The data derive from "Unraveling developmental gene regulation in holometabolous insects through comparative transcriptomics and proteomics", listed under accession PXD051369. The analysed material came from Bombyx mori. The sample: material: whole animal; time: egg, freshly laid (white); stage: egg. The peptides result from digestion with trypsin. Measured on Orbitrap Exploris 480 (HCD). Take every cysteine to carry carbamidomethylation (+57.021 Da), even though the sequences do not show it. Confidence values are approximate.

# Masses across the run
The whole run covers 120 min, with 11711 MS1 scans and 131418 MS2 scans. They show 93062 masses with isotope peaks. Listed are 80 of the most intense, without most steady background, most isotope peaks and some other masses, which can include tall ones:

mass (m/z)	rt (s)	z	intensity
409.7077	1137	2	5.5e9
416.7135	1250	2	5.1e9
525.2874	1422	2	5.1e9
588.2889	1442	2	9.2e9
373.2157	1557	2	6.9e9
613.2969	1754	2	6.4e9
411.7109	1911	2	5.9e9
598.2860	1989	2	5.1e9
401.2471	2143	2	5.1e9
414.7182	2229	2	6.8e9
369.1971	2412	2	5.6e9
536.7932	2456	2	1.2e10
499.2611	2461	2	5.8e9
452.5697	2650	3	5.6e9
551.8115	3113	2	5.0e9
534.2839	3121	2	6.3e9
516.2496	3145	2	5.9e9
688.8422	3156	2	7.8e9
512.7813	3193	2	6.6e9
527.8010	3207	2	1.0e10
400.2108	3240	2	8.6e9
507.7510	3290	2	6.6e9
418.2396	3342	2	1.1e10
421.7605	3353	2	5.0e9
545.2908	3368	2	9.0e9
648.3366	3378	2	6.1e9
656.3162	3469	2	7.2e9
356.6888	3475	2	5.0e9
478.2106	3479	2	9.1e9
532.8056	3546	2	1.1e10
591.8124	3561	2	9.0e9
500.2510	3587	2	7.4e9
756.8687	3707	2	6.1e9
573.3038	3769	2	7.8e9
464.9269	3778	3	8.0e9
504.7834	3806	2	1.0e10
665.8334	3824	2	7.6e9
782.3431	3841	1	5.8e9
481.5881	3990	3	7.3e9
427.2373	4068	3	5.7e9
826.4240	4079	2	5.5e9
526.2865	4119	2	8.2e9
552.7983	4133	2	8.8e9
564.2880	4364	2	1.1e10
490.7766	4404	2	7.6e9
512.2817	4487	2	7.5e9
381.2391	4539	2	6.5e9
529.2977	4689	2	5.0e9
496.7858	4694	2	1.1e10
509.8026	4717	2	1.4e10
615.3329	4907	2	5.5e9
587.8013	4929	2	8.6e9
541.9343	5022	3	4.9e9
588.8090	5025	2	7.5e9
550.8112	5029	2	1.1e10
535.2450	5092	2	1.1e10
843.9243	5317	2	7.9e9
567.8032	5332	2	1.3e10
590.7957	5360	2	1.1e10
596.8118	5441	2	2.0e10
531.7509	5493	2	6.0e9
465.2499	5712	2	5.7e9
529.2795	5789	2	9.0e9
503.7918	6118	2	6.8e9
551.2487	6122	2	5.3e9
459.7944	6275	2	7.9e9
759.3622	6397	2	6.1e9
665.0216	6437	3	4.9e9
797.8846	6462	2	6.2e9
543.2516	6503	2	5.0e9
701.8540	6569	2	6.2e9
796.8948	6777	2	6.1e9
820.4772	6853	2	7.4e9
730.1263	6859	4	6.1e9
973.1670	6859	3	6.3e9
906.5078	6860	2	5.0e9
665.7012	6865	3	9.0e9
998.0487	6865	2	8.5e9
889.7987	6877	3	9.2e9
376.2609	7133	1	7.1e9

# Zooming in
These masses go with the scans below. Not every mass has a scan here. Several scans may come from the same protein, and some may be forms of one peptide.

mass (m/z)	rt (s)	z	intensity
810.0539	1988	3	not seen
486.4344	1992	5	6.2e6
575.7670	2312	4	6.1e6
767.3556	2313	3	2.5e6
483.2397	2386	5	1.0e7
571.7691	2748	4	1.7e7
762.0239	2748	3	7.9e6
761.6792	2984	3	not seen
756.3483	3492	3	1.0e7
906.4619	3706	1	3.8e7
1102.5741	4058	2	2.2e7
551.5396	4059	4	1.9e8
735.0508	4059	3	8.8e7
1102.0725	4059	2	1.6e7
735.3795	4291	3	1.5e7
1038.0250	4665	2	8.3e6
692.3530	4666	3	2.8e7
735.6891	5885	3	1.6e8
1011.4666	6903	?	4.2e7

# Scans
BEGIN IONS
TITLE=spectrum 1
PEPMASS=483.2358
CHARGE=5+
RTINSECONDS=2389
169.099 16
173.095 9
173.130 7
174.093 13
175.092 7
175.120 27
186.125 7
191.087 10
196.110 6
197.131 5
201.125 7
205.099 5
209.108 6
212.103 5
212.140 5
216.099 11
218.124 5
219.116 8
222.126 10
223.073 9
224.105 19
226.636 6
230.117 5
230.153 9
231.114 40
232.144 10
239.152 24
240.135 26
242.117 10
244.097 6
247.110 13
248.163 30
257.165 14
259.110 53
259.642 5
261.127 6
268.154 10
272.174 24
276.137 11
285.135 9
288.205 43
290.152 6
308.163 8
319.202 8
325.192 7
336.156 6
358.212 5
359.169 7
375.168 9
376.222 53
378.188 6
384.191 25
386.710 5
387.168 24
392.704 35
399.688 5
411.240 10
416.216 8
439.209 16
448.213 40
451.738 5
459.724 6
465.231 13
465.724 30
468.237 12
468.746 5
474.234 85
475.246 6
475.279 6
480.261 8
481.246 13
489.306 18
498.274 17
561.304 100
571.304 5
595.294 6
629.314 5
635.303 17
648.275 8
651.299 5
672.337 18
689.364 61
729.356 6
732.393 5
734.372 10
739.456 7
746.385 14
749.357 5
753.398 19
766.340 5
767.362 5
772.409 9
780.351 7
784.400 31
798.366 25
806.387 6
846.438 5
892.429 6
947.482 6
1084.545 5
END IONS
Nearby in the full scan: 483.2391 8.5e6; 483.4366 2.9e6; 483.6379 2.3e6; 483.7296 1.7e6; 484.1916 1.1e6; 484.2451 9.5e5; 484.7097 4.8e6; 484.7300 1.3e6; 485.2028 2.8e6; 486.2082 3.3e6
What each peak is: b3-NH3 2+ 169.099, GAT-H2O internal 212.103, PGS-H2O internal 224.105, GAT internal 230.117, y2-H2O 230.153, b2-H2O 239.152, b2-NH3 240.135, PGS internal 242.117, y2 248.163, b2 257.165, y3 319.202, y4-H2O 358.212, y4 376.222, b4 411.240, b5-H2O 480.261, b5-NH3 481.246, y5 489.306, b5 498.274, y16 3+ 595.294, b6 629.314, y7 732.393, y13 2+ 749.357, y14 2+ 806.387, y8 846.438, y16 2+ 892.429, y9 947.482, y10 1084.545
Possible peptides:
1. KQPGSMATNEHFHTNNEIGATK (prob. 99%)
Protein: Vitelline membrane protein P90 (vmp90, R4I4E8)

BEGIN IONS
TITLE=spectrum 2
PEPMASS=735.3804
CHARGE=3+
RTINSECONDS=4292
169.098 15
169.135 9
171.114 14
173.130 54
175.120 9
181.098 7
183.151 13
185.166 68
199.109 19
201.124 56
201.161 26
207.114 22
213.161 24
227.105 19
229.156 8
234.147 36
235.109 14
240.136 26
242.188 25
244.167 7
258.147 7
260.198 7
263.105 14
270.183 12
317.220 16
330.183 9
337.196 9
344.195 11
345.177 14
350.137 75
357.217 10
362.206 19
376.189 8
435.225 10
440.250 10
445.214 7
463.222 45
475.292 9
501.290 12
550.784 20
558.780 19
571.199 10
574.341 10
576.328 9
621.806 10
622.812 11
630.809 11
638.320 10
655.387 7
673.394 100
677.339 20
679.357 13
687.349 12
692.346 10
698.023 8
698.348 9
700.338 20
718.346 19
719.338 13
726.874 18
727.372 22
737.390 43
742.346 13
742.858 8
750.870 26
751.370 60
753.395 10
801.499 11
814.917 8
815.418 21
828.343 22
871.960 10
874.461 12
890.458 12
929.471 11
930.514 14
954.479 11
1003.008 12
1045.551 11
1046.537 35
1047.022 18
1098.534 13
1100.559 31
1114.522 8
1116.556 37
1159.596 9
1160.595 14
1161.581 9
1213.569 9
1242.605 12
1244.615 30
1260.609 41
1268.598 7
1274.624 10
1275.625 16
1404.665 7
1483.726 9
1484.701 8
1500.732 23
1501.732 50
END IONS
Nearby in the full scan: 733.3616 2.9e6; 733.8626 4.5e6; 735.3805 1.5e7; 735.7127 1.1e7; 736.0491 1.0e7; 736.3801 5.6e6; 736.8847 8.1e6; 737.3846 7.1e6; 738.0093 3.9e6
What each peak is: a2 173.130, b2 201.124, y2 234.147, b3-H2O 330.183, y6 2+ 337.196, y3-H2O 344.195, y3-NH3 345.177, SFD internal 350.137, DLK internal 357.217, y3 362.206, FDL internal 376.189, a4 435.225, PTIQ internal 440.250, b4-H2O 445.214, b4 463.222, y4 475.292, y6-H2O 655.387, y6 673.394, y13-NH3 2+ 742.346, y13 2+ 750.870, y7 801.499, y14 2+ 814.917, b8 930.514, y9 1045.551, y10 1160.595, y11 1274.624, y11 M+1 1275.625, y13-NH3 1483.726, y13 1500.732
Possible peptides:
1. ISFDLKPENN(deam)DEKPTIQSK (prob. 65%)
2. ISFDLKPEN(deam)NDEKPTIQSK (prob. 30%)
Localization is not certain.
Protein: Vitelline membrane protein P90 (vmp90, R4I4E8)

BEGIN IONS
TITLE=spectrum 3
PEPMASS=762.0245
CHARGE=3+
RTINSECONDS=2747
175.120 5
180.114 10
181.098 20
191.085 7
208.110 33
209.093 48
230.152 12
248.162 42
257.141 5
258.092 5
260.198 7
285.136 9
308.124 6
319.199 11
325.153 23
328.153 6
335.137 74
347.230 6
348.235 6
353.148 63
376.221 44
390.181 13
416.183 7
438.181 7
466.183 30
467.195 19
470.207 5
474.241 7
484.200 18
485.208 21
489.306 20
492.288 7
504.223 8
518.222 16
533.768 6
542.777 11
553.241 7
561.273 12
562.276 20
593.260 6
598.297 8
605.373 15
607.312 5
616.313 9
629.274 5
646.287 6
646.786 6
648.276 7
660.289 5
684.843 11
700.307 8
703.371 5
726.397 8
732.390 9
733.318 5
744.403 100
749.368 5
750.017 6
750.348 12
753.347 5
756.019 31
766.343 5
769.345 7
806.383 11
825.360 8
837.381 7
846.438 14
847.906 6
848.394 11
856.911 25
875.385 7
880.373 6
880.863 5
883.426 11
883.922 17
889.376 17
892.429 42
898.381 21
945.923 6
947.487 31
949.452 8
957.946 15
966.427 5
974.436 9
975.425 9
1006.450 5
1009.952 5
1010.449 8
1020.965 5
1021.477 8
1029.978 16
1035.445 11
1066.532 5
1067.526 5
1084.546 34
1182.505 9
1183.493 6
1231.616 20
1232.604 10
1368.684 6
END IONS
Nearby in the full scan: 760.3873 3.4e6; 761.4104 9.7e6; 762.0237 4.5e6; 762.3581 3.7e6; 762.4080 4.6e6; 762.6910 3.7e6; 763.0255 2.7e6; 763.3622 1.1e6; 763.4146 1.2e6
Against scan 1, this peptide measures about 128.09 Da lighter. Shared peaks include scan 1's y5, y7, y8, y9, y10, y13 2+, y14 2+ and y16 2+.
What each peak is: b2-H2O 208.110, b2-NH3 209.093, y2-H2O 230.152, y2 248.162, HF-CO internal 257.141, HF internal 285.136, y3 319.199, b4-NH3 353.148, y4 376.221, ATNE internal 416.183, y5 489.306, b10-H2O 2+ 518.222, y10-H2O 2+ 533.768, y10 2+ 542.777, y11-H2O 2+ 607.312, y11 2+ 616.313, b12-H2O 2+ 660.289, y12 2+ 684.843, y7 732.390, y13 2+ 749.368, p-H2O 3+ 756.019, y14 2+ 806.383, y8 846.438, y15-H2O 2+ 847.906, y15-NH3 2+ 848.394, y15 2+ 856.911, y16-H2O 2+ 883.426, y16-NH3 2+ 883.922, b16-H2O 2+ 889.376, y16 2+ 892.429, b16 2+ 898.381, b17-H2O 2+ 945.923, y9 947.487, y17 2+ 957.946, b18-H2O 2+ 974.436, b19-H2O 2+ 1009.952, b19-NH3 2+ 1010.449, y19-H2O 2+ 1020.965, y19 2+ 1029.978, b10-H2O 1035.445, y10-H2O 1066.532, y10-NH3 1067.526, y10 1084.546, b11-H2O 1182.505, b11-NH3 1183.493, y11 1231.616, y12 1368.684
Possible peptides:
1. QPGSMATNEHFHTNNEIGATK (prob. 99%)
Protein: Vitelline membrane protein P90 (vmp90, R4I4E8)

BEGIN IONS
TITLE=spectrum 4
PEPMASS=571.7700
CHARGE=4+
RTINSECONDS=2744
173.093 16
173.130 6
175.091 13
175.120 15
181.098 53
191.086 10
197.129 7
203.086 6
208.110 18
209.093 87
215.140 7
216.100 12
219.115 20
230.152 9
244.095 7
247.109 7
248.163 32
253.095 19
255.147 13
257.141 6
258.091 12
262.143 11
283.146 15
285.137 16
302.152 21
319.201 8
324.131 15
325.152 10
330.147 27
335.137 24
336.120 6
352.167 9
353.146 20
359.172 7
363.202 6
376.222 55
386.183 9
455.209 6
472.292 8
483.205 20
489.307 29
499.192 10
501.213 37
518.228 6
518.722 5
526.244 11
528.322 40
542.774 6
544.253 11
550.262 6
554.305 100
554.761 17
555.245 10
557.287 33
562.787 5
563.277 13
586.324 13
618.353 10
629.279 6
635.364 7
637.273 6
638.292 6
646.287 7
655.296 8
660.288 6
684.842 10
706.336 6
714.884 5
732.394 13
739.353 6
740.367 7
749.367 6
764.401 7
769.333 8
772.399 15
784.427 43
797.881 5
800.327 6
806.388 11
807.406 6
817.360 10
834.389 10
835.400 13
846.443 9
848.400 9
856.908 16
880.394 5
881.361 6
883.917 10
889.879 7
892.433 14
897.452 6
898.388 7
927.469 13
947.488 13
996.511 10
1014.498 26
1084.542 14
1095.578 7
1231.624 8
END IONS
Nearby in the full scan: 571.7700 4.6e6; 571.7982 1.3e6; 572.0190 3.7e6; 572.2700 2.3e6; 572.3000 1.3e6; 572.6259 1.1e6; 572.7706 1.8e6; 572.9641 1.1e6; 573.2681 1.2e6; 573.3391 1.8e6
Same neutral mass as scan 3, at another charge and at about the same time. The peaks in common include scan 3's y10, y10 2+, y11, y12 2+, y13 2+, y14 2+, y15 2+ and y16 2+.
What each peak is: b2-H2O 208.110, b2-NH3 209.093, y2-H2O 230.152, y2 248.163, a3 255.147, b3 283.146, y3 319.201, TNN internal 330.147, b4-H2O 352.167, b4-NH3 353.146, y4 376.222, FHT internal 386.183, b5-H2O 483.205, y5 489.307, b5 501.213, b14 3+ 518.228, b10-NH3 2+ 518.722, y10 2+ 542.774, y6 618.353, b7-H2O 655.296, b12-H2O 2+ 660.288, y12 2+ 684.842, y7 732.394, y13-H2O 2+ 740.367, y13 2+ 749.367, b8-H2O 769.333, y14-NH3 2+ 797.881, y14 2+ 806.388, y8 846.443, y15-NH3 2+ 848.400, y15 2+ 856.908, y16-NH3 2+ 883.917, b16-NH3 2+ 889.879, y16 2+ 892.433, b16 2+ 898.388, y9 947.488, y10 1084.542, y11 1231.624
Possible peptides:
1. QPGSMATNEHFHTNNEIGATK (prob. 99%)
Protein: Vitelline membrane protein P90 (vmp90, R4I4E8)

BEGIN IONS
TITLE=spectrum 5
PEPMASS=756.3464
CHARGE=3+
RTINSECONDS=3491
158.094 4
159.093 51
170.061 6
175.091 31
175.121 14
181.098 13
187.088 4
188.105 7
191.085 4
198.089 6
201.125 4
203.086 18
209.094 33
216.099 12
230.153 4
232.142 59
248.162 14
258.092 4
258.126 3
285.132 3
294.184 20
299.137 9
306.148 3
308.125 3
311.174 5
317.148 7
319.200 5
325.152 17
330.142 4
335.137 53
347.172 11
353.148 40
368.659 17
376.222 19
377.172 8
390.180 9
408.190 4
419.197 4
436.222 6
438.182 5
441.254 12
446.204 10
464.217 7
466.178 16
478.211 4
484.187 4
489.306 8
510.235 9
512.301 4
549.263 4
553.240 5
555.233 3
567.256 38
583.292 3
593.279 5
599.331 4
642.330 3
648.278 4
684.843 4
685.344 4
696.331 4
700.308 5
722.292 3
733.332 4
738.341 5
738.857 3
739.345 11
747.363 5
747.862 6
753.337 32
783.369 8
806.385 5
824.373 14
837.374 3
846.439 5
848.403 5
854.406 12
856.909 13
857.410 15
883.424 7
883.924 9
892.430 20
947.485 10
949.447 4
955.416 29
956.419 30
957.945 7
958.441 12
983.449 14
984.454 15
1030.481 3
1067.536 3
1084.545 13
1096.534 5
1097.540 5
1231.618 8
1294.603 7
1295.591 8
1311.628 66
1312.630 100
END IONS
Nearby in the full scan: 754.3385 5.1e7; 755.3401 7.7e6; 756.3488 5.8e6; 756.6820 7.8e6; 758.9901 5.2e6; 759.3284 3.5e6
Compared with scan 4, the neutral mass is about 17.03 Da lighter. The peaks in common include scan 4's y8, y9, y10, y11, y12 2+, y14 2+, y15 2+ and y16 2+. Moved by the same mass: scan 4's b5 to 484.187.
What each peak is: a2 181.098, b2-H2O 191.085, b2 209.094, y2-H2O 230.153, y2 248.162, y3 319.200, a4 325.152, TNN internal 330.142, b4-H2O 335.137, b4 353.148, y4 376.222, b5-H2O 466.178, b5 484.187, y5 489.306, b6 555.233, y12 2+ 684.843, y12 2+ M+1 685.344, y14 2+ 806.385, y8 846.439, y15-NH3 2+ 848.403, y15 2+ 856.909, y15 2+ M+1 857.410, y16-H2O 2+ 883.424, y16-H2O 2+ M+1 883.924, y16 2+ 892.430, y9 947.485, y17 2+ 957.945, y17 2+ M+1 958.441, y10 1084.545, y11 1231.618
Possible peptides:
1. (pyro)-QPGSMATNEHFHTNNEIGATK (prob. 99%)
Protein: Vitelline membrane protein P90 (vmp90, R4I4E8)

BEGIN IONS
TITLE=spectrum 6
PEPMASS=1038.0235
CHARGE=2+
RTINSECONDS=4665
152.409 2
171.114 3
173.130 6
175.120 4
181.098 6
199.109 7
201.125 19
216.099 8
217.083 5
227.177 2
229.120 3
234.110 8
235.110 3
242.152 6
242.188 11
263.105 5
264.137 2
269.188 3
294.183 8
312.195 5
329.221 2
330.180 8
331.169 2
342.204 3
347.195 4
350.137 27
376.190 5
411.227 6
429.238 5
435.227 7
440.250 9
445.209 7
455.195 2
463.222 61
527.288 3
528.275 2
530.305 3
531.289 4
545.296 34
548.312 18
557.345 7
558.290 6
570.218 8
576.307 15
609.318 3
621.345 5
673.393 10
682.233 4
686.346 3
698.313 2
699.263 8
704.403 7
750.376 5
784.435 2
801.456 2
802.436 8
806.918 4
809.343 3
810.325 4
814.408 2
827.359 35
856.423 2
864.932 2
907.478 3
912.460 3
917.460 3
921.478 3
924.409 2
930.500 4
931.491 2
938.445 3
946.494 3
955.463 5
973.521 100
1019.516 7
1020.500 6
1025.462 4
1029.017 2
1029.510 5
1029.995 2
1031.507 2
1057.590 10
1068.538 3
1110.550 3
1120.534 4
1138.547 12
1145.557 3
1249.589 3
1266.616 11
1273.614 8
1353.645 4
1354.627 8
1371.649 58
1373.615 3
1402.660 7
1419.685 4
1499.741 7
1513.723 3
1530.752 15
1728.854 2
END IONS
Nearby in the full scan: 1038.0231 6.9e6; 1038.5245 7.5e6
What each peak is: PT-CO internal 171.114, a2 173.130, PT-H2O internal 181.098, PT internal 199.109, b2 201.125, y2-H2O 216.099, y2-NH3 217.083, DL internal 229.120, y2 234.110, SF internal 235.110, IQ internal 242.152, LK internal 242.188, FD internal 263.105, PTI-H2O internal 294.183, PTI internal 312.195, b3-H2O 330.180, y3 347.195, SFD internal 350.137, FDL internal 376.190, a4 435.227, b4-H2O 445.209, PENN internal 455.195, b4 463.222, y5-H2O 527.288, y5-NH3 528.275, y5 545.296, a5 548.312, b5-H2O 558.290, PENND internal 570.218, b5 576.307, y6 673.393, PENNDE internal 699.263, b6 704.403, y13 2+ 750.376, b7-NH3 784.435, b7 801.456, y7 802.436, y14 2+ 806.918, b14 2+ 814.408, b15-NH3 2+ 856.423, b15 2+ 864.932, y8 917.460, b16 2+ 921.478, b8 930.500, p-H2O 2+ 1029.017, p-NH3 2+ 1029.510, y9 1031.507, y10 1145.557, b11 1273.614, y12-H2O 1353.645, y12-NH3 1354.627, y12 1371.649, b12 1402.660, y13 1499.741, b13-NH3 1513.723, b13 1530.752, b15 1728.854
Possible peptides:
1. ISFDLKPENNDEKPTIQS (prob. 99%)
Protein: Vitelline membrane protein P90 (vmp90, R4I4E8)

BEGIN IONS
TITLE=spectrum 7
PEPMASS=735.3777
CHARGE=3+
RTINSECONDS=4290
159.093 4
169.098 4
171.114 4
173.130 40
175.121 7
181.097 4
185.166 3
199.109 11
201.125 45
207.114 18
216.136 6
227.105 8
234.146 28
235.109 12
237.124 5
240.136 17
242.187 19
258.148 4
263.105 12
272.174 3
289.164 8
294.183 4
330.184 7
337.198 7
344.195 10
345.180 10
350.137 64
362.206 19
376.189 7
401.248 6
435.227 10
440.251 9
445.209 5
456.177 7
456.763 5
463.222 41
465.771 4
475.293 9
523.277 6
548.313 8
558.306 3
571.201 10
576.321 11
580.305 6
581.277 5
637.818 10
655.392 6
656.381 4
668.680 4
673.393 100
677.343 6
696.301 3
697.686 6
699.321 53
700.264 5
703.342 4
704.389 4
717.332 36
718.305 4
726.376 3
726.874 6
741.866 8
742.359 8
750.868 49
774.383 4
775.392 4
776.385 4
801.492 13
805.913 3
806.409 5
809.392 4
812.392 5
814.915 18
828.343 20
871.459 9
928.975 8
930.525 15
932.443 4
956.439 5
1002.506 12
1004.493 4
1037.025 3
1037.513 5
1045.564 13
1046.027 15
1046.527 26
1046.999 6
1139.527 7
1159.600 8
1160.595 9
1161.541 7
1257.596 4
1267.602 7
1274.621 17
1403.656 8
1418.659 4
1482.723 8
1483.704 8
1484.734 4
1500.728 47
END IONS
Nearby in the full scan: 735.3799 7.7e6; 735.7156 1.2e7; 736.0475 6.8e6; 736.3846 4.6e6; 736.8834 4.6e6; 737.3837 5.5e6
Against scan 6, the neutral mass is about 129.08 Da heavier. Shared peaks include that scan's b2 and b4. Shifted by that mass, divided by the ion's charge: scan 6's y10 to 1274.621 (y11 here), y12 to 1500.728 (y13 here), y13 2+ to 814.915 (y14 2+ here), y14 2+ to 871.459 (y15 2+ here).
What each peak is: PT-CO internal 171.114, a2 173.130, PT-H2O internal 181.097, PT internal 199.109, b2 201.125, SF-CO internal 207.114, y2-H2O 216.136, PE internal 227.105, y2 234.146, SF internal 235.109, EK-H2O internal 240.136, LK internal 242.187, EK internal 258.148, FD internal 263.105, b3-H2O 330.184, y6 2+ 337.198, y3-H2O 344.195, y3-NH3 345.180, SFD internal 350.137, y3 362.206, FDL internal 376.189, y7 2+ 401.248, a4 435.227, PTIQ internal 440.251, b4-H2O 445.209, PEN(deam)N internal 456.177, y8-H2O 2+ 456.763, b4 463.222, y8 2+ 465.771, y4 475.293, y9 2+ 523.277, PEN(deam)ND internal 571.201, y10 2+ 580.305, y11 2+ 637.818, y6 673.393, y18 3+ 697.686, y13-H2O 2+ 741.866, y13-NH3 2+ 742.359, y13 2+ 750.868, y7 801.492, y14-H2O 2+ 805.913, y14-NH3 2+ 806.409, y14 2+ 814.915, y15 2+ 871.459, y16 2+ 928.975, y8 930.525, y17 2+ 1002.506, y18-H2O 2+ 1037.025, y18-NH3 2+ 1037.513, y9 1045.564, y18 2+ 1046.027, y18 2+ M+1 1046.527, y10 1159.600, y10 M+1 1160.595, y11-NH3 1257.596, y11 1274.621, b12 1403.656, y13-H2O 1482.723, y13-NH3 1483.704, y13 1500.728
Possible peptides:
1. ISFDLKPEN(deam)NDEKPTIQSK (prob. 90%)
2. ISFDLKPENN(deam)DEKPTIQSK (prob. 10%)
Localization is not certain.
Protein: Vitelline membrane protein P90 (vmp90, R4I4E8)

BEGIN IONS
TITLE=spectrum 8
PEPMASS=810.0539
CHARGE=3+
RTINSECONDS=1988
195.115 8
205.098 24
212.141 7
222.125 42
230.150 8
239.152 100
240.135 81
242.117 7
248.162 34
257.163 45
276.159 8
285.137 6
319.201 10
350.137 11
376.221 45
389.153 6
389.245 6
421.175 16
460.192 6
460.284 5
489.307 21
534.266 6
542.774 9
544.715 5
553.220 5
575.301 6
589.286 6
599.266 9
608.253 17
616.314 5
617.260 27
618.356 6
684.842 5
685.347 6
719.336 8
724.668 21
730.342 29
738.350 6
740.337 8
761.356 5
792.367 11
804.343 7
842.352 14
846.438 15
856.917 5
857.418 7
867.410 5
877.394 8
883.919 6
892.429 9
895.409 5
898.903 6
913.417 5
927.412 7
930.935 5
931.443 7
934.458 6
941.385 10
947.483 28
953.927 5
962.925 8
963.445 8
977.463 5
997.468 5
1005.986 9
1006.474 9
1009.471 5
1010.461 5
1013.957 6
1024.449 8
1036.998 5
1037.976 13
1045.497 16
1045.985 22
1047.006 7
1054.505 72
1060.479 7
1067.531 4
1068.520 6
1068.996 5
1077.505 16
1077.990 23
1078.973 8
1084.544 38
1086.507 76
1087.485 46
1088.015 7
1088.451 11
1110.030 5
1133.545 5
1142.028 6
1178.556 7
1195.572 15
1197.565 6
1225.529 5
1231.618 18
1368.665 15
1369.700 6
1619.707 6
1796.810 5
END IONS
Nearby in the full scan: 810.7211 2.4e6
Against scan 1, the neutral mass is about 16.00 Da heavier. Recurring here: that scan's y2, y3, y4, y5, y8, y9, y10 and y16 2+.
What each peak is: y2-H2O 230.150, b2-H2O 239.152, b2-NH3 240.135, PGS internal 242.117, y2 248.162, b2 257.163, HF internal 285.137, y3 319.201, y4 376.221, PGSM(ox) internal 389.153, PGSM(ox)A internal 460.192, y5 489.307, y10-NH3 2+ 534.266, y10 2+ 542.774, b11 2+ 599.266, y11 2+ 616.314, y6 618.356, y12 2+ 684.842, y12 2+ M+1 685.347, y20 3+ 724.668, y8 846.438, y15 2+ 856.917, y15 2+ M+1 857.418, y16-NH3 2+ 883.919, y16 2+ 892.429, b9-H2O 913.417, b9 931.443, y9 947.483, y18-CH4SO 2+ 977.463, y18 2+ 1009.471, y19 2+ 1037.976, y20-CH4SO 2+ 1054.505, b10 1060.479, y10-NH3 1067.531, y20-H2O 2+ 1077.505, y20-NH3 2+ 1077.990, y10 1084.544, y20 2+ 1086.507, b11-CH4SO 1133.545, y21-NH3 2+ 1142.028, b11 1197.565, y11 1231.618, y12 1368.665
Possible peptides:
1. KQPGSM(ox)ATNEHFHTNNEIGATK (prob. 99%)
Protein: Vitelline membrane protein P90 (vmp90, R4I4E8)

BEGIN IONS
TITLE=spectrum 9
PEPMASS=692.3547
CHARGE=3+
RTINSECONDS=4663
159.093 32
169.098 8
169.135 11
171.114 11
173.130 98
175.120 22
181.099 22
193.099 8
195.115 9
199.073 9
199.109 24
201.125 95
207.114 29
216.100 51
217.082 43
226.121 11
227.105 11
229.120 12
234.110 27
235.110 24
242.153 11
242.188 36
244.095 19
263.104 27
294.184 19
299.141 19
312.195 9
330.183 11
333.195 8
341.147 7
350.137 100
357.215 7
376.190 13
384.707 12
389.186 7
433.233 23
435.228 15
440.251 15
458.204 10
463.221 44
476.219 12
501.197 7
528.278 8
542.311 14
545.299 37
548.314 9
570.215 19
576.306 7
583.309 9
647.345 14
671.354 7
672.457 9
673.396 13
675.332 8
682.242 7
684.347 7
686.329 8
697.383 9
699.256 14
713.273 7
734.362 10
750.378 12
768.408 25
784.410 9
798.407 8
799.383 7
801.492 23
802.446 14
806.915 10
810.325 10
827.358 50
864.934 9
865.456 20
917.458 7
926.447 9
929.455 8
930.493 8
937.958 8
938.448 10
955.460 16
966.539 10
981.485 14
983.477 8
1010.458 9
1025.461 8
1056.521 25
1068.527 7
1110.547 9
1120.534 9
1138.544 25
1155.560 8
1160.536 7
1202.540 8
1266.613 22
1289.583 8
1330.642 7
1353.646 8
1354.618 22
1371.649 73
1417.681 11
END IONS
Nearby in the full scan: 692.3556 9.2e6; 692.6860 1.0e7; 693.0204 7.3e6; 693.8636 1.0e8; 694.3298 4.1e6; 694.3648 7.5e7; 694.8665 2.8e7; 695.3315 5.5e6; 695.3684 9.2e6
The same neutral mass as scan 6, at another charge and at about the same time. The peaks in common include that scan's y2, y5, y6, y7, y8, y12, y13 2+ and y14 2+.
What each peak is: a2 173.130, b2 201.125, y2-H2O 216.100, y2-NH3 217.082, y2 234.110, PTI-H2O internal 294.184, PTI internal 312.195, b3-H2O 330.183, PEN internal 341.147, SFD internal 350.137, DLK internal 357.215, FDL internal 376.190, a4 435.228, PTIQ internal 440.251, b4 463.221, y5-NH3 528.278, y5 545.299, a5 548.314, b5 576.306, y6 673.396, y12 2+ 686.329, y13 2+ 750.378, y14-NH3 2+ 798.407, y7 802.446, y14 2+ 806.915, b15 2+ 864.934, y8 917.458, y16-NH3 2+ 929.455, b8 930.493, y16 2+ 937.958, y17 2+ 981.485, y12-H2O 1353.646, y12-NH3 1354.618, y12 1371.649
Possible peptides:
1. ISFDLKPENNDEKPTIQS (prob. 99%)
Protein: Vitelline membrane protein P90 (vmp90, R4I4E8)

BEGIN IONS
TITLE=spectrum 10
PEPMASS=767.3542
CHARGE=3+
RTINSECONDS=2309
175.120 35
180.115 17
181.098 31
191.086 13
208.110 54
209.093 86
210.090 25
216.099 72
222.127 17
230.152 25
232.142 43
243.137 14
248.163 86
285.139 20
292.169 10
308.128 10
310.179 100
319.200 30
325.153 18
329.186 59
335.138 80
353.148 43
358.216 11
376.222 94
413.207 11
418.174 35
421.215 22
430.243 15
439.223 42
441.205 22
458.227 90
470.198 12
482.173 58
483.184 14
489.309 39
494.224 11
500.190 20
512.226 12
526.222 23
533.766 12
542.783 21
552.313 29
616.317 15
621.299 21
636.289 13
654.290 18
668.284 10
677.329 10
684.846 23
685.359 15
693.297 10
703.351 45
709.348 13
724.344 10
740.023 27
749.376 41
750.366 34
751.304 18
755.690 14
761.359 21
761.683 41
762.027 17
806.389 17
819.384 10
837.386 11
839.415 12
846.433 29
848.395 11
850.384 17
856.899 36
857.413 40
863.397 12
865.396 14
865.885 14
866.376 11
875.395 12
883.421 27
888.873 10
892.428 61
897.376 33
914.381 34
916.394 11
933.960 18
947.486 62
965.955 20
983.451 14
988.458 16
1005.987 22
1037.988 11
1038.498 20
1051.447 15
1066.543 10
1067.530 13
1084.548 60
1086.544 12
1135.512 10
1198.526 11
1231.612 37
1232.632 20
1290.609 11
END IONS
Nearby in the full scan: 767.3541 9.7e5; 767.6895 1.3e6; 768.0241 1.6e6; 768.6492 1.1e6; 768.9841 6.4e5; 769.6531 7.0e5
Relative to scan 3, this peptide measures about 15.99 Da heavier. Recurring here: scan 3's y10 2+, y11, y11 2+, y12 2+, y13 2+, y14 2+, y15 2+ and y16 2+. Shifted by that mass, divided by the ion's charge: that scan's y17 2+ to 965.955, y19 2+ to 1037.988.
What each peak is: b2-H2O 208.110, b2-NH3 209.093, TN internal 216.099, y2-H2O 230.152, EI internal 243.137, y2 248.163, HF internal 285.139, y3 319.200, b4-NH3 353.148, y4-H2O 358.216, y4 376.222, y5 489.309, b5-NH3 500.190, b10-H2O 2+ 526.222, y10-H2O 2+ 533.766, y10 2+ 542.783, y11 2+ 616.317, b12-H2O 2+ 668.284, y12 2+ 684.846, y13 2+ 749.376, p-H2O 3+ 761.359, p-NH3 3+ 761.683, y14 2+ 806.389, y8 846.433, y15-NH3 2+ 848.395, y15 2+ 856.899, y16-H2O 2+ 883.421, y16 2+ 892.428, b16-H2O 2+ 897.376, b9-H2O 914.381, y9 947.486, y17 2+ 965.955, y19 2+ 1037.988, y19 2+ M+1 1038.498, b10-H2O 1051.447, y10-H2O 1066.543, y10-NH3 1067.530, y10 1084.548, b11-H2O 1198.526, y11 1231.612
Possible peptides:
1. QPGSM(ox)ATNEHFHTNNEIGATK (prob. 99%)
Protein: Vitelline membrane protein P90 (vmp90, R4I4E8)

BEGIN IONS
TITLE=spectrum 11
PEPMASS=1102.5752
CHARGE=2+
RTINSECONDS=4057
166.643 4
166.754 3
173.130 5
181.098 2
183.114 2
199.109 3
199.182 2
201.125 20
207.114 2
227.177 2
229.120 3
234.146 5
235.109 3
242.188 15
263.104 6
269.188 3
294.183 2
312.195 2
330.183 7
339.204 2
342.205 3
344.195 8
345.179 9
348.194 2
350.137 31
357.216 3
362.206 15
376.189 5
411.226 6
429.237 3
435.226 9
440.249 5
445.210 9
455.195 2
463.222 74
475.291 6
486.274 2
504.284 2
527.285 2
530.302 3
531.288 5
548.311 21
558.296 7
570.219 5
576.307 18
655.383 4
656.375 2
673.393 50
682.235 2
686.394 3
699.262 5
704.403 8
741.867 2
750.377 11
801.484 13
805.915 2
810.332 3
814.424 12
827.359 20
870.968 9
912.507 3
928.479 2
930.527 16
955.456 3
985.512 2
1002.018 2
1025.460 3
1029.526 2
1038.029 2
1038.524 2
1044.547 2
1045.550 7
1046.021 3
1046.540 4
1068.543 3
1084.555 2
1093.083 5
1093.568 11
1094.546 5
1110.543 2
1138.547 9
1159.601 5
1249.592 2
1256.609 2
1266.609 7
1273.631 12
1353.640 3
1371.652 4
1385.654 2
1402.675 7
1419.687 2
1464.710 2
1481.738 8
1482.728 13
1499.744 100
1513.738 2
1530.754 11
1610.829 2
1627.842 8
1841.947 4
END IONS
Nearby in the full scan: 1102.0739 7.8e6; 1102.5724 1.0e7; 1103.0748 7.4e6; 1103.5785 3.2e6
What each peak is: a2 173.130, PT-H2O internal 181.098, b2-H2O 183.114, PT internal 199.109, b2 201.125, SF-CO internal 207.114, DL internal 229.120, y2 234.146, SF internal 235.109, LK internal 242.188, FD internal 263.104, PTI-H2O internal 294.183, PTI internal 312.195, b3-H2O 330.183, y3-H2O 344.195, y3-NH3 345.179, b3 348.194, SFD internal 350.137, DLK internal 357.216, y3 362.206, FDL internal 376.189, a4 435.226, b4-H2O 445.210, PENN internal 455.195, b4 463.222, y4 475.291, FDLK internal 504.284, PTIQS internal 527.285, a5 548.311, b5-H2O 558.296, PENND internal 570.219, b5 576.307, y6-H2O 655.383, y6 673.393, b6-H2O 686.394, PENNDE internal 699.262, b6 704.403, y13-NH3 2+ 741.867, y13 2+ 750.377, y7 801.484, y14-NH3 2+ 805.915, y14 2+ 814.424, y15 2+ 870.968, y16 2+ 928.479, y8 930.527, b17 2+ 985.512, y17 2+ 1002.018, b9 1044.547, y9 1045.550, p-NH3 2+ 1093.568, y10 1159.601, y11-NH3 1256.609, y12-NH3 1385.654, y13-H2O 1481.738, y13-NH3 1482.728, y13 1499.744, b13-NH3 1513.738, b13 1530.754, y14 1627.842, b16 1841.947
Possible peptides:
1. ISFDLKPENNDEKPTIQSK as its M+1 isotope (prob. 99%)
Protein: Vitelline membrane protein P90 (vmp90, R4I4E8)

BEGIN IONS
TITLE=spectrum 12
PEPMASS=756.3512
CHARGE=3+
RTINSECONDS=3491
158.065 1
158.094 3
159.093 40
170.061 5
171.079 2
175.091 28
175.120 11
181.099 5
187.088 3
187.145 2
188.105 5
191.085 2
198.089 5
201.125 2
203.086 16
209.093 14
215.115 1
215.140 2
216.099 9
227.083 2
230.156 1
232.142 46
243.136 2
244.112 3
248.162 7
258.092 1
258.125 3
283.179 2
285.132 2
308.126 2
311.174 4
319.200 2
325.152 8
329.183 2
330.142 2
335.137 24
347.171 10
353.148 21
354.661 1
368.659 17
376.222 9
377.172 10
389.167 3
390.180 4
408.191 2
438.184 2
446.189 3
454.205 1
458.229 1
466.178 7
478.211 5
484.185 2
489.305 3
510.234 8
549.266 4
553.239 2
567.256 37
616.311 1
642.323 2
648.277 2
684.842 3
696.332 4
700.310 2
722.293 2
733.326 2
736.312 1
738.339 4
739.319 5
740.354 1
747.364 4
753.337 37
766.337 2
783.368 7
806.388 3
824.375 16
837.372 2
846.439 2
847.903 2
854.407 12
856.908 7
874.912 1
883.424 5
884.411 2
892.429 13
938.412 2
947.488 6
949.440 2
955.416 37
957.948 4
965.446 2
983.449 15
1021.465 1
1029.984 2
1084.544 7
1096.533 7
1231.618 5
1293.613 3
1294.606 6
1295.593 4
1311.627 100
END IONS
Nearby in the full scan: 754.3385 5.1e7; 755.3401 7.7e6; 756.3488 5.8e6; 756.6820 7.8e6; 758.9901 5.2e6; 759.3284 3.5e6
The same precursor as scan 5 and at about the same time. The peaks in common include scan 5's y9, y10, y11, y12 2+, y14 2+, y15 2+, y16 2+ and y17 2+.
What each peak is: a2 181.099, b2-H2O 191.085, b2 209.093, y2 248.162, y3 319.200, a4 325.152, TNN internal 330.142, b4-H2O 335.137, b4 353.148, y4 376.222, b5-H2O 466.178, b5 484.185, y5 489.305, y11 2+ 616.311, y12 2+ 684.842, y13-H2O 2+ 740.354, y14 2+ 806.388, y8 846.439, y15-H2O 2+ 847.903, y15 2+ 856.908, y16-H2O 2+ 883.424, y16 2+ 892.429, y9 947.488, y17-NH3 2+ 949.440, y17 2+ 957.948, y19-NH3 2+ 1021.465, y19 2+ 1029.984, y10 1084.544, y11 1231.618
Possible peptides:
1. (pyro)-QPGSMATNEHFHTNNEIGATK (prob. 99%)
Protein: Vitelline membrane protein P90 (vmp90, R4I4E8)

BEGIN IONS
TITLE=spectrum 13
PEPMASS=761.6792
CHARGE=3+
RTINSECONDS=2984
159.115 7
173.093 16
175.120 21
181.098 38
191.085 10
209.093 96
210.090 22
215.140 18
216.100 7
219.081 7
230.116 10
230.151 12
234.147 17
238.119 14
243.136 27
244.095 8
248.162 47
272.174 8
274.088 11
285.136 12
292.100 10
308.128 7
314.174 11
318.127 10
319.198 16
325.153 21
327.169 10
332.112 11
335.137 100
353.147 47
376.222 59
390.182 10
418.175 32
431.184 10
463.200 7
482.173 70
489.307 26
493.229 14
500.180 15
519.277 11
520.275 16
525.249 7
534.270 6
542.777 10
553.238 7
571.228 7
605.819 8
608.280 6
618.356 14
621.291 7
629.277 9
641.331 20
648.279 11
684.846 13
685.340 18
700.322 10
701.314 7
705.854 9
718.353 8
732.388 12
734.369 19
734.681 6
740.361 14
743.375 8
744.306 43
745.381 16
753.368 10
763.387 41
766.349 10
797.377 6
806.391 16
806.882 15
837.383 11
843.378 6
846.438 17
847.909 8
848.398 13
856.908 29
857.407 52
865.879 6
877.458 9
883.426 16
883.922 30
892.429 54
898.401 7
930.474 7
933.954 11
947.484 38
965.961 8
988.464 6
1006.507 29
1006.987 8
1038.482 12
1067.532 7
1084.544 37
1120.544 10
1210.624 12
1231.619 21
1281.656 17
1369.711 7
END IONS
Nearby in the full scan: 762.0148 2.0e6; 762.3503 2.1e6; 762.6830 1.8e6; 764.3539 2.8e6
Compared with scan 12, the neutral mass is about 15.98 Da heavier. Shared peaks include scan 12's y8, y9, y10, y11, y12 2+, y14 2+, y15 2+ and y16 2+. Moved by the same mass: scan 12's b5 to 500.180.
What each peak is: AT internal 173.093, a2 181.098, b2-H2O 191.085, b2 209.093, EI-CO internal 215.140, TN internal 216.100, M(ox)A internal 219.081, GAT internal 230.116, y2-H2O 230.151, a3 238.119, EI internal 243.136, NE internal 244.095, y2 248.162, GSM(ox)-H2O internal 274.088, HF internal 285.136, GSM(ox) internal 292.100, y3 319.198, a4 325.153, b4-H2O 335.137, b4 353.147, y4 376.222, b5-H2O 482.173, y5 489.307, b5 500.180, y10-NH3 2+ 534.270, y10 2+ 542.777, b6 571.228, y6 618.356, y12 2+ 684.846, y7 732.388, y13-H2O 2+ 740.361, y14-H2O 2+ 797.377, y14 2+ 806.391, y8 846.438, y15-H2O 2+ 847.909, y15-NH3 2+ 848.398, y15 2+ 856.908, y15 2+ M+1 857.407, y16-H2O 2+ 883.426, y16-NH3 2+ 883.922, y16 2+ 892.429, y9 947.484, y10-NH3 1067.532, y10 1084.544, y11 1231.619
Possible peptides:
1. (pyro)-QPGSM(ox)ATNEHFHTNNEIGATK (prob. 99%)
Protein: Vitelline membrane protein P90 (vmp90, R4I4E8)

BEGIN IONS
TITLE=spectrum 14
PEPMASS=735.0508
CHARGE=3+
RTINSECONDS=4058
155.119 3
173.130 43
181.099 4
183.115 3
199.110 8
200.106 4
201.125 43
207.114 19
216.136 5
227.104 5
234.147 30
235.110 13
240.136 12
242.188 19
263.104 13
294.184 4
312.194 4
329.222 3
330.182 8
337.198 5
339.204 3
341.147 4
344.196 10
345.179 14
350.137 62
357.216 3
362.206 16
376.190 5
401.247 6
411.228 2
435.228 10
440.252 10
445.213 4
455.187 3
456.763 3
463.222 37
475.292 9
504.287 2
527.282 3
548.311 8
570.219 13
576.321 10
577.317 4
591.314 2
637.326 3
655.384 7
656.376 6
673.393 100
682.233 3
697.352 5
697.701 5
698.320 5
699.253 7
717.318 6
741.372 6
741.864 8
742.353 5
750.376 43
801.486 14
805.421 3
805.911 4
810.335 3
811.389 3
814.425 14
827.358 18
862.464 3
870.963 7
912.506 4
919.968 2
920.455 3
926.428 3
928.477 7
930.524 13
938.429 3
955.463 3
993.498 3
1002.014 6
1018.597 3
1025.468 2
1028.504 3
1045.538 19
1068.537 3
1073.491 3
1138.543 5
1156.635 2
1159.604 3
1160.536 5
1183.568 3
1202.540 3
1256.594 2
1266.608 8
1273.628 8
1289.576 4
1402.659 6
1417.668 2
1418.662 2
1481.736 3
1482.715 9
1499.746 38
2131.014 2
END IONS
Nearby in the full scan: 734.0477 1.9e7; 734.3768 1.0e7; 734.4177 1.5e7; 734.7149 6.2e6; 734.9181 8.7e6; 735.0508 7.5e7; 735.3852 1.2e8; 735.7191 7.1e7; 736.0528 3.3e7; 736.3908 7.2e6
Compared with scan 7, this peptide measures about 0.98 Da lighter. The peaks in common include that scan's y3, y4, y6, y6 2+, y7, y7 2+, y8 and y10. Shifted by that mass, divided by the ion's charge: that scan's b12 to 1402.659, y11 2+ to 637.326, y13 to 1499.746, y13 2+ to 750.376, y14 2+ to 814.425.
What each peak is: a2 173.130, PT-H2O internal 181.099, b2-H2O 183.115, PT internal 199.110, b2 201.125, SF-CO internal 207.114, y2-H2O 216.136, PE internal 227.104, y2 234.147, SF internal 235.110, LK internal 242.188, FD internal 263.104, PTI-H2O internal 294.184, PTI internal 312.194, b3-H2O 330.182, y6 2+ 337.198, PEN internal 341.147, y3-H2O 344.196, y3-NH3 345.179, SFD internal 350.137, DLK internal 357.216, y3 362.206, FDL internal 376.190, y7 2+ 401.247, a4 435.228, PTIQ internal 440.252, b4-H2O 445.213, y8-H2O 2+ 456.763, b4 463.222, y4 475.292, FDLK internal 504.287, PTIQS internal 527.282, PENND internal 570.219, y11 2+ 637.326, y6-H2O 655.384, y6 673.393, y18 3+ 697.352, y13-H2O 2+ 741.372, y13-NH3 2+ 741.864, y13 2+ 750.376, y7 801.486, y14-H2O 2+ 805.421, y14-NH3 2+ 805.911, y14 2+ 814.425, y15 2+ 870.963, y16-NH3 2+ 919.968, y16 2+ 928.477, y8 930.524, y17-NH3 2+ 993.498, y17 2+ 1002.014, y18 2+ 1045.538, y10 1159.604, b11-NH3 1256.594, b11 1273.628, b12 1402.659, y13-H2O 1481.736, y13-NH3 1482.715, y13 1499.746
Possible peptides:
1. ISFDLKPENNDEKPTIQSK (prob. 99%)
Protein: Vitelline membrane protein P90 (vmp90, R4I4E8)

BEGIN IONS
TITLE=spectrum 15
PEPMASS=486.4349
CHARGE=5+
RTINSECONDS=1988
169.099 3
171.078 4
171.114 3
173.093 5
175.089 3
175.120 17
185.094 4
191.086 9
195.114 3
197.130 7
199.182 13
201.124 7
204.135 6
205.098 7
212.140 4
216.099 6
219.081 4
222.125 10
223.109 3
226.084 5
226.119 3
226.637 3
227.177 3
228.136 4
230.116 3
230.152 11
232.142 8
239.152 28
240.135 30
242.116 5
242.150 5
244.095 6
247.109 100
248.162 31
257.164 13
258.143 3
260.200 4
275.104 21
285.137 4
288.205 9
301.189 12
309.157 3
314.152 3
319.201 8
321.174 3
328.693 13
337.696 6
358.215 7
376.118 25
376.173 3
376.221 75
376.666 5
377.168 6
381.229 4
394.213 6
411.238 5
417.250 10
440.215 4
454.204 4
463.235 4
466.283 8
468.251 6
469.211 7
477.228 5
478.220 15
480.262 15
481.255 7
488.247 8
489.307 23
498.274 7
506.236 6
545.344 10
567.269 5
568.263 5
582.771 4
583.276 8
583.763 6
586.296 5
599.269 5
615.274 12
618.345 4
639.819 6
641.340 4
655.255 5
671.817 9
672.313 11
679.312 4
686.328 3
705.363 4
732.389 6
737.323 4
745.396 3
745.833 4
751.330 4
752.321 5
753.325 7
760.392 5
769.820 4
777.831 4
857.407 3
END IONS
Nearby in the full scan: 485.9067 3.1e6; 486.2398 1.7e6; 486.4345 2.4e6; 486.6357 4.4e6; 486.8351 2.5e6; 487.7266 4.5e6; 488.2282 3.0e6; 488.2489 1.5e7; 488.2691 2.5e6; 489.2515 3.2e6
The same neutral mass as scan 8, at another charge and at about the same time. Recurring here: scan 8's b2, b11 2+, y2, y3, y4, y5 and y6.
What each peak is: b3-NH3 2+ 169.099, GAT internal 230.116, y2-H2O 230.152, b2-H2O 239.152, b2-NH3 240.135, PGS internal 242.116, IGA internal 242.150, y2 248.162, b2 257.164, y3-H2O 301.189, b6-H2O 2+ 314.152, y3 319.201, y4-H2O 358.215, y4 376.221, b4-NH3 394.213, b4 411.238, b5-H2O 480.262, y5 489.307, b5 498.274, b11 2+ 599.269, y6 618.345, y7 732.389
Possible peptides:
1. KQPGSM(ox)ATNEHFHTNNEIGATK (prob. 90%)
Protein: Vitelline membrane protein P90 (vmp90, R4I4E8)

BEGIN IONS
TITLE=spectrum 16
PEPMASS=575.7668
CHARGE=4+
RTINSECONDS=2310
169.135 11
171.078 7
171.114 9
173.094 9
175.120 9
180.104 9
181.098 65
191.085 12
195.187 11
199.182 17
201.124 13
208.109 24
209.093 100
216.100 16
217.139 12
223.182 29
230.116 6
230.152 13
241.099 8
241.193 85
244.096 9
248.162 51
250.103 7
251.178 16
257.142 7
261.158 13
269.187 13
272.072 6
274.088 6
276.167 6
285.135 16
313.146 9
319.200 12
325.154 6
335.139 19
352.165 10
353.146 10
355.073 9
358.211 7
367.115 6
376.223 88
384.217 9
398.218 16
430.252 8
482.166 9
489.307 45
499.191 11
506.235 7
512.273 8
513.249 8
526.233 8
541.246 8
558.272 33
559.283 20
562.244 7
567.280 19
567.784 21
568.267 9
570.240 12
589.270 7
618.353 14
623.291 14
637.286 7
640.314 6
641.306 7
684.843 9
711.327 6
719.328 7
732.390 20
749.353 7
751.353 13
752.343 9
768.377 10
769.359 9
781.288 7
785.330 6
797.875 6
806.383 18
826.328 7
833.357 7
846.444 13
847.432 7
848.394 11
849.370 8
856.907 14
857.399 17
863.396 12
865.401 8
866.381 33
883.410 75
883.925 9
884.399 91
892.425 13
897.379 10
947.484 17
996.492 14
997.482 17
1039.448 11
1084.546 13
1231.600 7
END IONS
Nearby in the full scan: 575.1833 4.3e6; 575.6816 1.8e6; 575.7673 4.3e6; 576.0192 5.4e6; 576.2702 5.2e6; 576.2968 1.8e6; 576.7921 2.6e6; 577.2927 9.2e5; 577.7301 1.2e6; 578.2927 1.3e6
The same neutral mass as scan 10, at another charge and at about the same time. Recurring here: scan 10's y8, y9, y10, y11, y12 2+, y14 2+, y15 2+ and y16 2+.
What each peak is: y4-NH3 2+ 180.104, b2-H2O 208.109, b2-NH3 209.093, GAT internal 230.116, y2-H2O 230.152, y2 248.162, y3 319.200, b4-H2O 352.165, b4-NH3 353.146, y4-H2O 358.211, y4 376.223, y5 489.307, b6-H2O 570.240, y6 618.353, y12 2+ 684.843, y7 732.390, y13 2+ 749.353, b8-H2O 785.330, y14-NH3 2+ 797.875, y14 2+ 806.383, b15-NH3 2+ 833.357, y8 846.444, y15-NH3 2+ 848.394, y15 2+ 856.907, y16-H2O 2+ 883.410, y16-NH3 2+ 883.925, y16 2+ 892.425, b16-H2O 2+ 897.379, y9 947.484, y10 1084.546, y11 1231.600
Possible peptides:
1. QPGSM(ox)ATNEHFHTNNEIGATK (prob. 99%)
Protein: Vitelline membrane protein P90 (vmp90, R4I4E8)

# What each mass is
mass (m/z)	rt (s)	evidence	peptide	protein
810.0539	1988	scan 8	KQPGSM(ox)ATNEHFHTNNEIGATK	vmp90
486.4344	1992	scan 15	KQPGSM(ox)ATNEHFHTNNEIGATK	vmp90
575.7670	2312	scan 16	QPGSM(ox)ATNEHFHTNNEIGATK	vmp90
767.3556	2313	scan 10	QPGSM(ox)ATNEHFHTNNEIGATK	vmp90
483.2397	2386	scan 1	KQPGSMATNEHFHTNNEIGATK	vmp90
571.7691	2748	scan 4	QPGSMATNEHFHTNNEIGATK	vmp90
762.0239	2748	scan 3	QPGSMATNEHFHTNNEIGATK	vmp90
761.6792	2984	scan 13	(pyro)-QPGSM(ox)ATNEHFHTNNEIGATK	vmp90
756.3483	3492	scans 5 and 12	(pyro)-QPGSMATNEHFHTNNEIGATK	vmp90
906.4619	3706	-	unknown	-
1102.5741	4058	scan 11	ISFDLKPENNDEKPTIQSK as its M+1 isotope	vmp90
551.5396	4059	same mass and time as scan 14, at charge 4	ISFDLKPENNDEKPTIQSK	vmp90
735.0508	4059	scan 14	ISFDLKPENNDEKPTIQSK	vmp90
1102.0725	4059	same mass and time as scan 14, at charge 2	ISFDLKPENNDEKPTIQSK	vmp90
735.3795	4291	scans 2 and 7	ISFDLKPEN(deam)NDEKPTIQSK (site uncertain)	vmp90
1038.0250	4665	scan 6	ISFDLKPENNDEKPTIQS	vmp90
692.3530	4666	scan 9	ISFDLKPENNDEKPTIQS	vmp90
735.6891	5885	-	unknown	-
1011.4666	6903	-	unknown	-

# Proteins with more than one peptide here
- Scans 1, 2, 3, 4, 5, 6, 7, 8, 9, 10, 11, 12, 13, 14, 15 and 16: 4 peptides of Vitelline membrane protein P90 (vmp90, R4I4E8). These scans cover residues 346-367 and 381-399 of its 719 residues.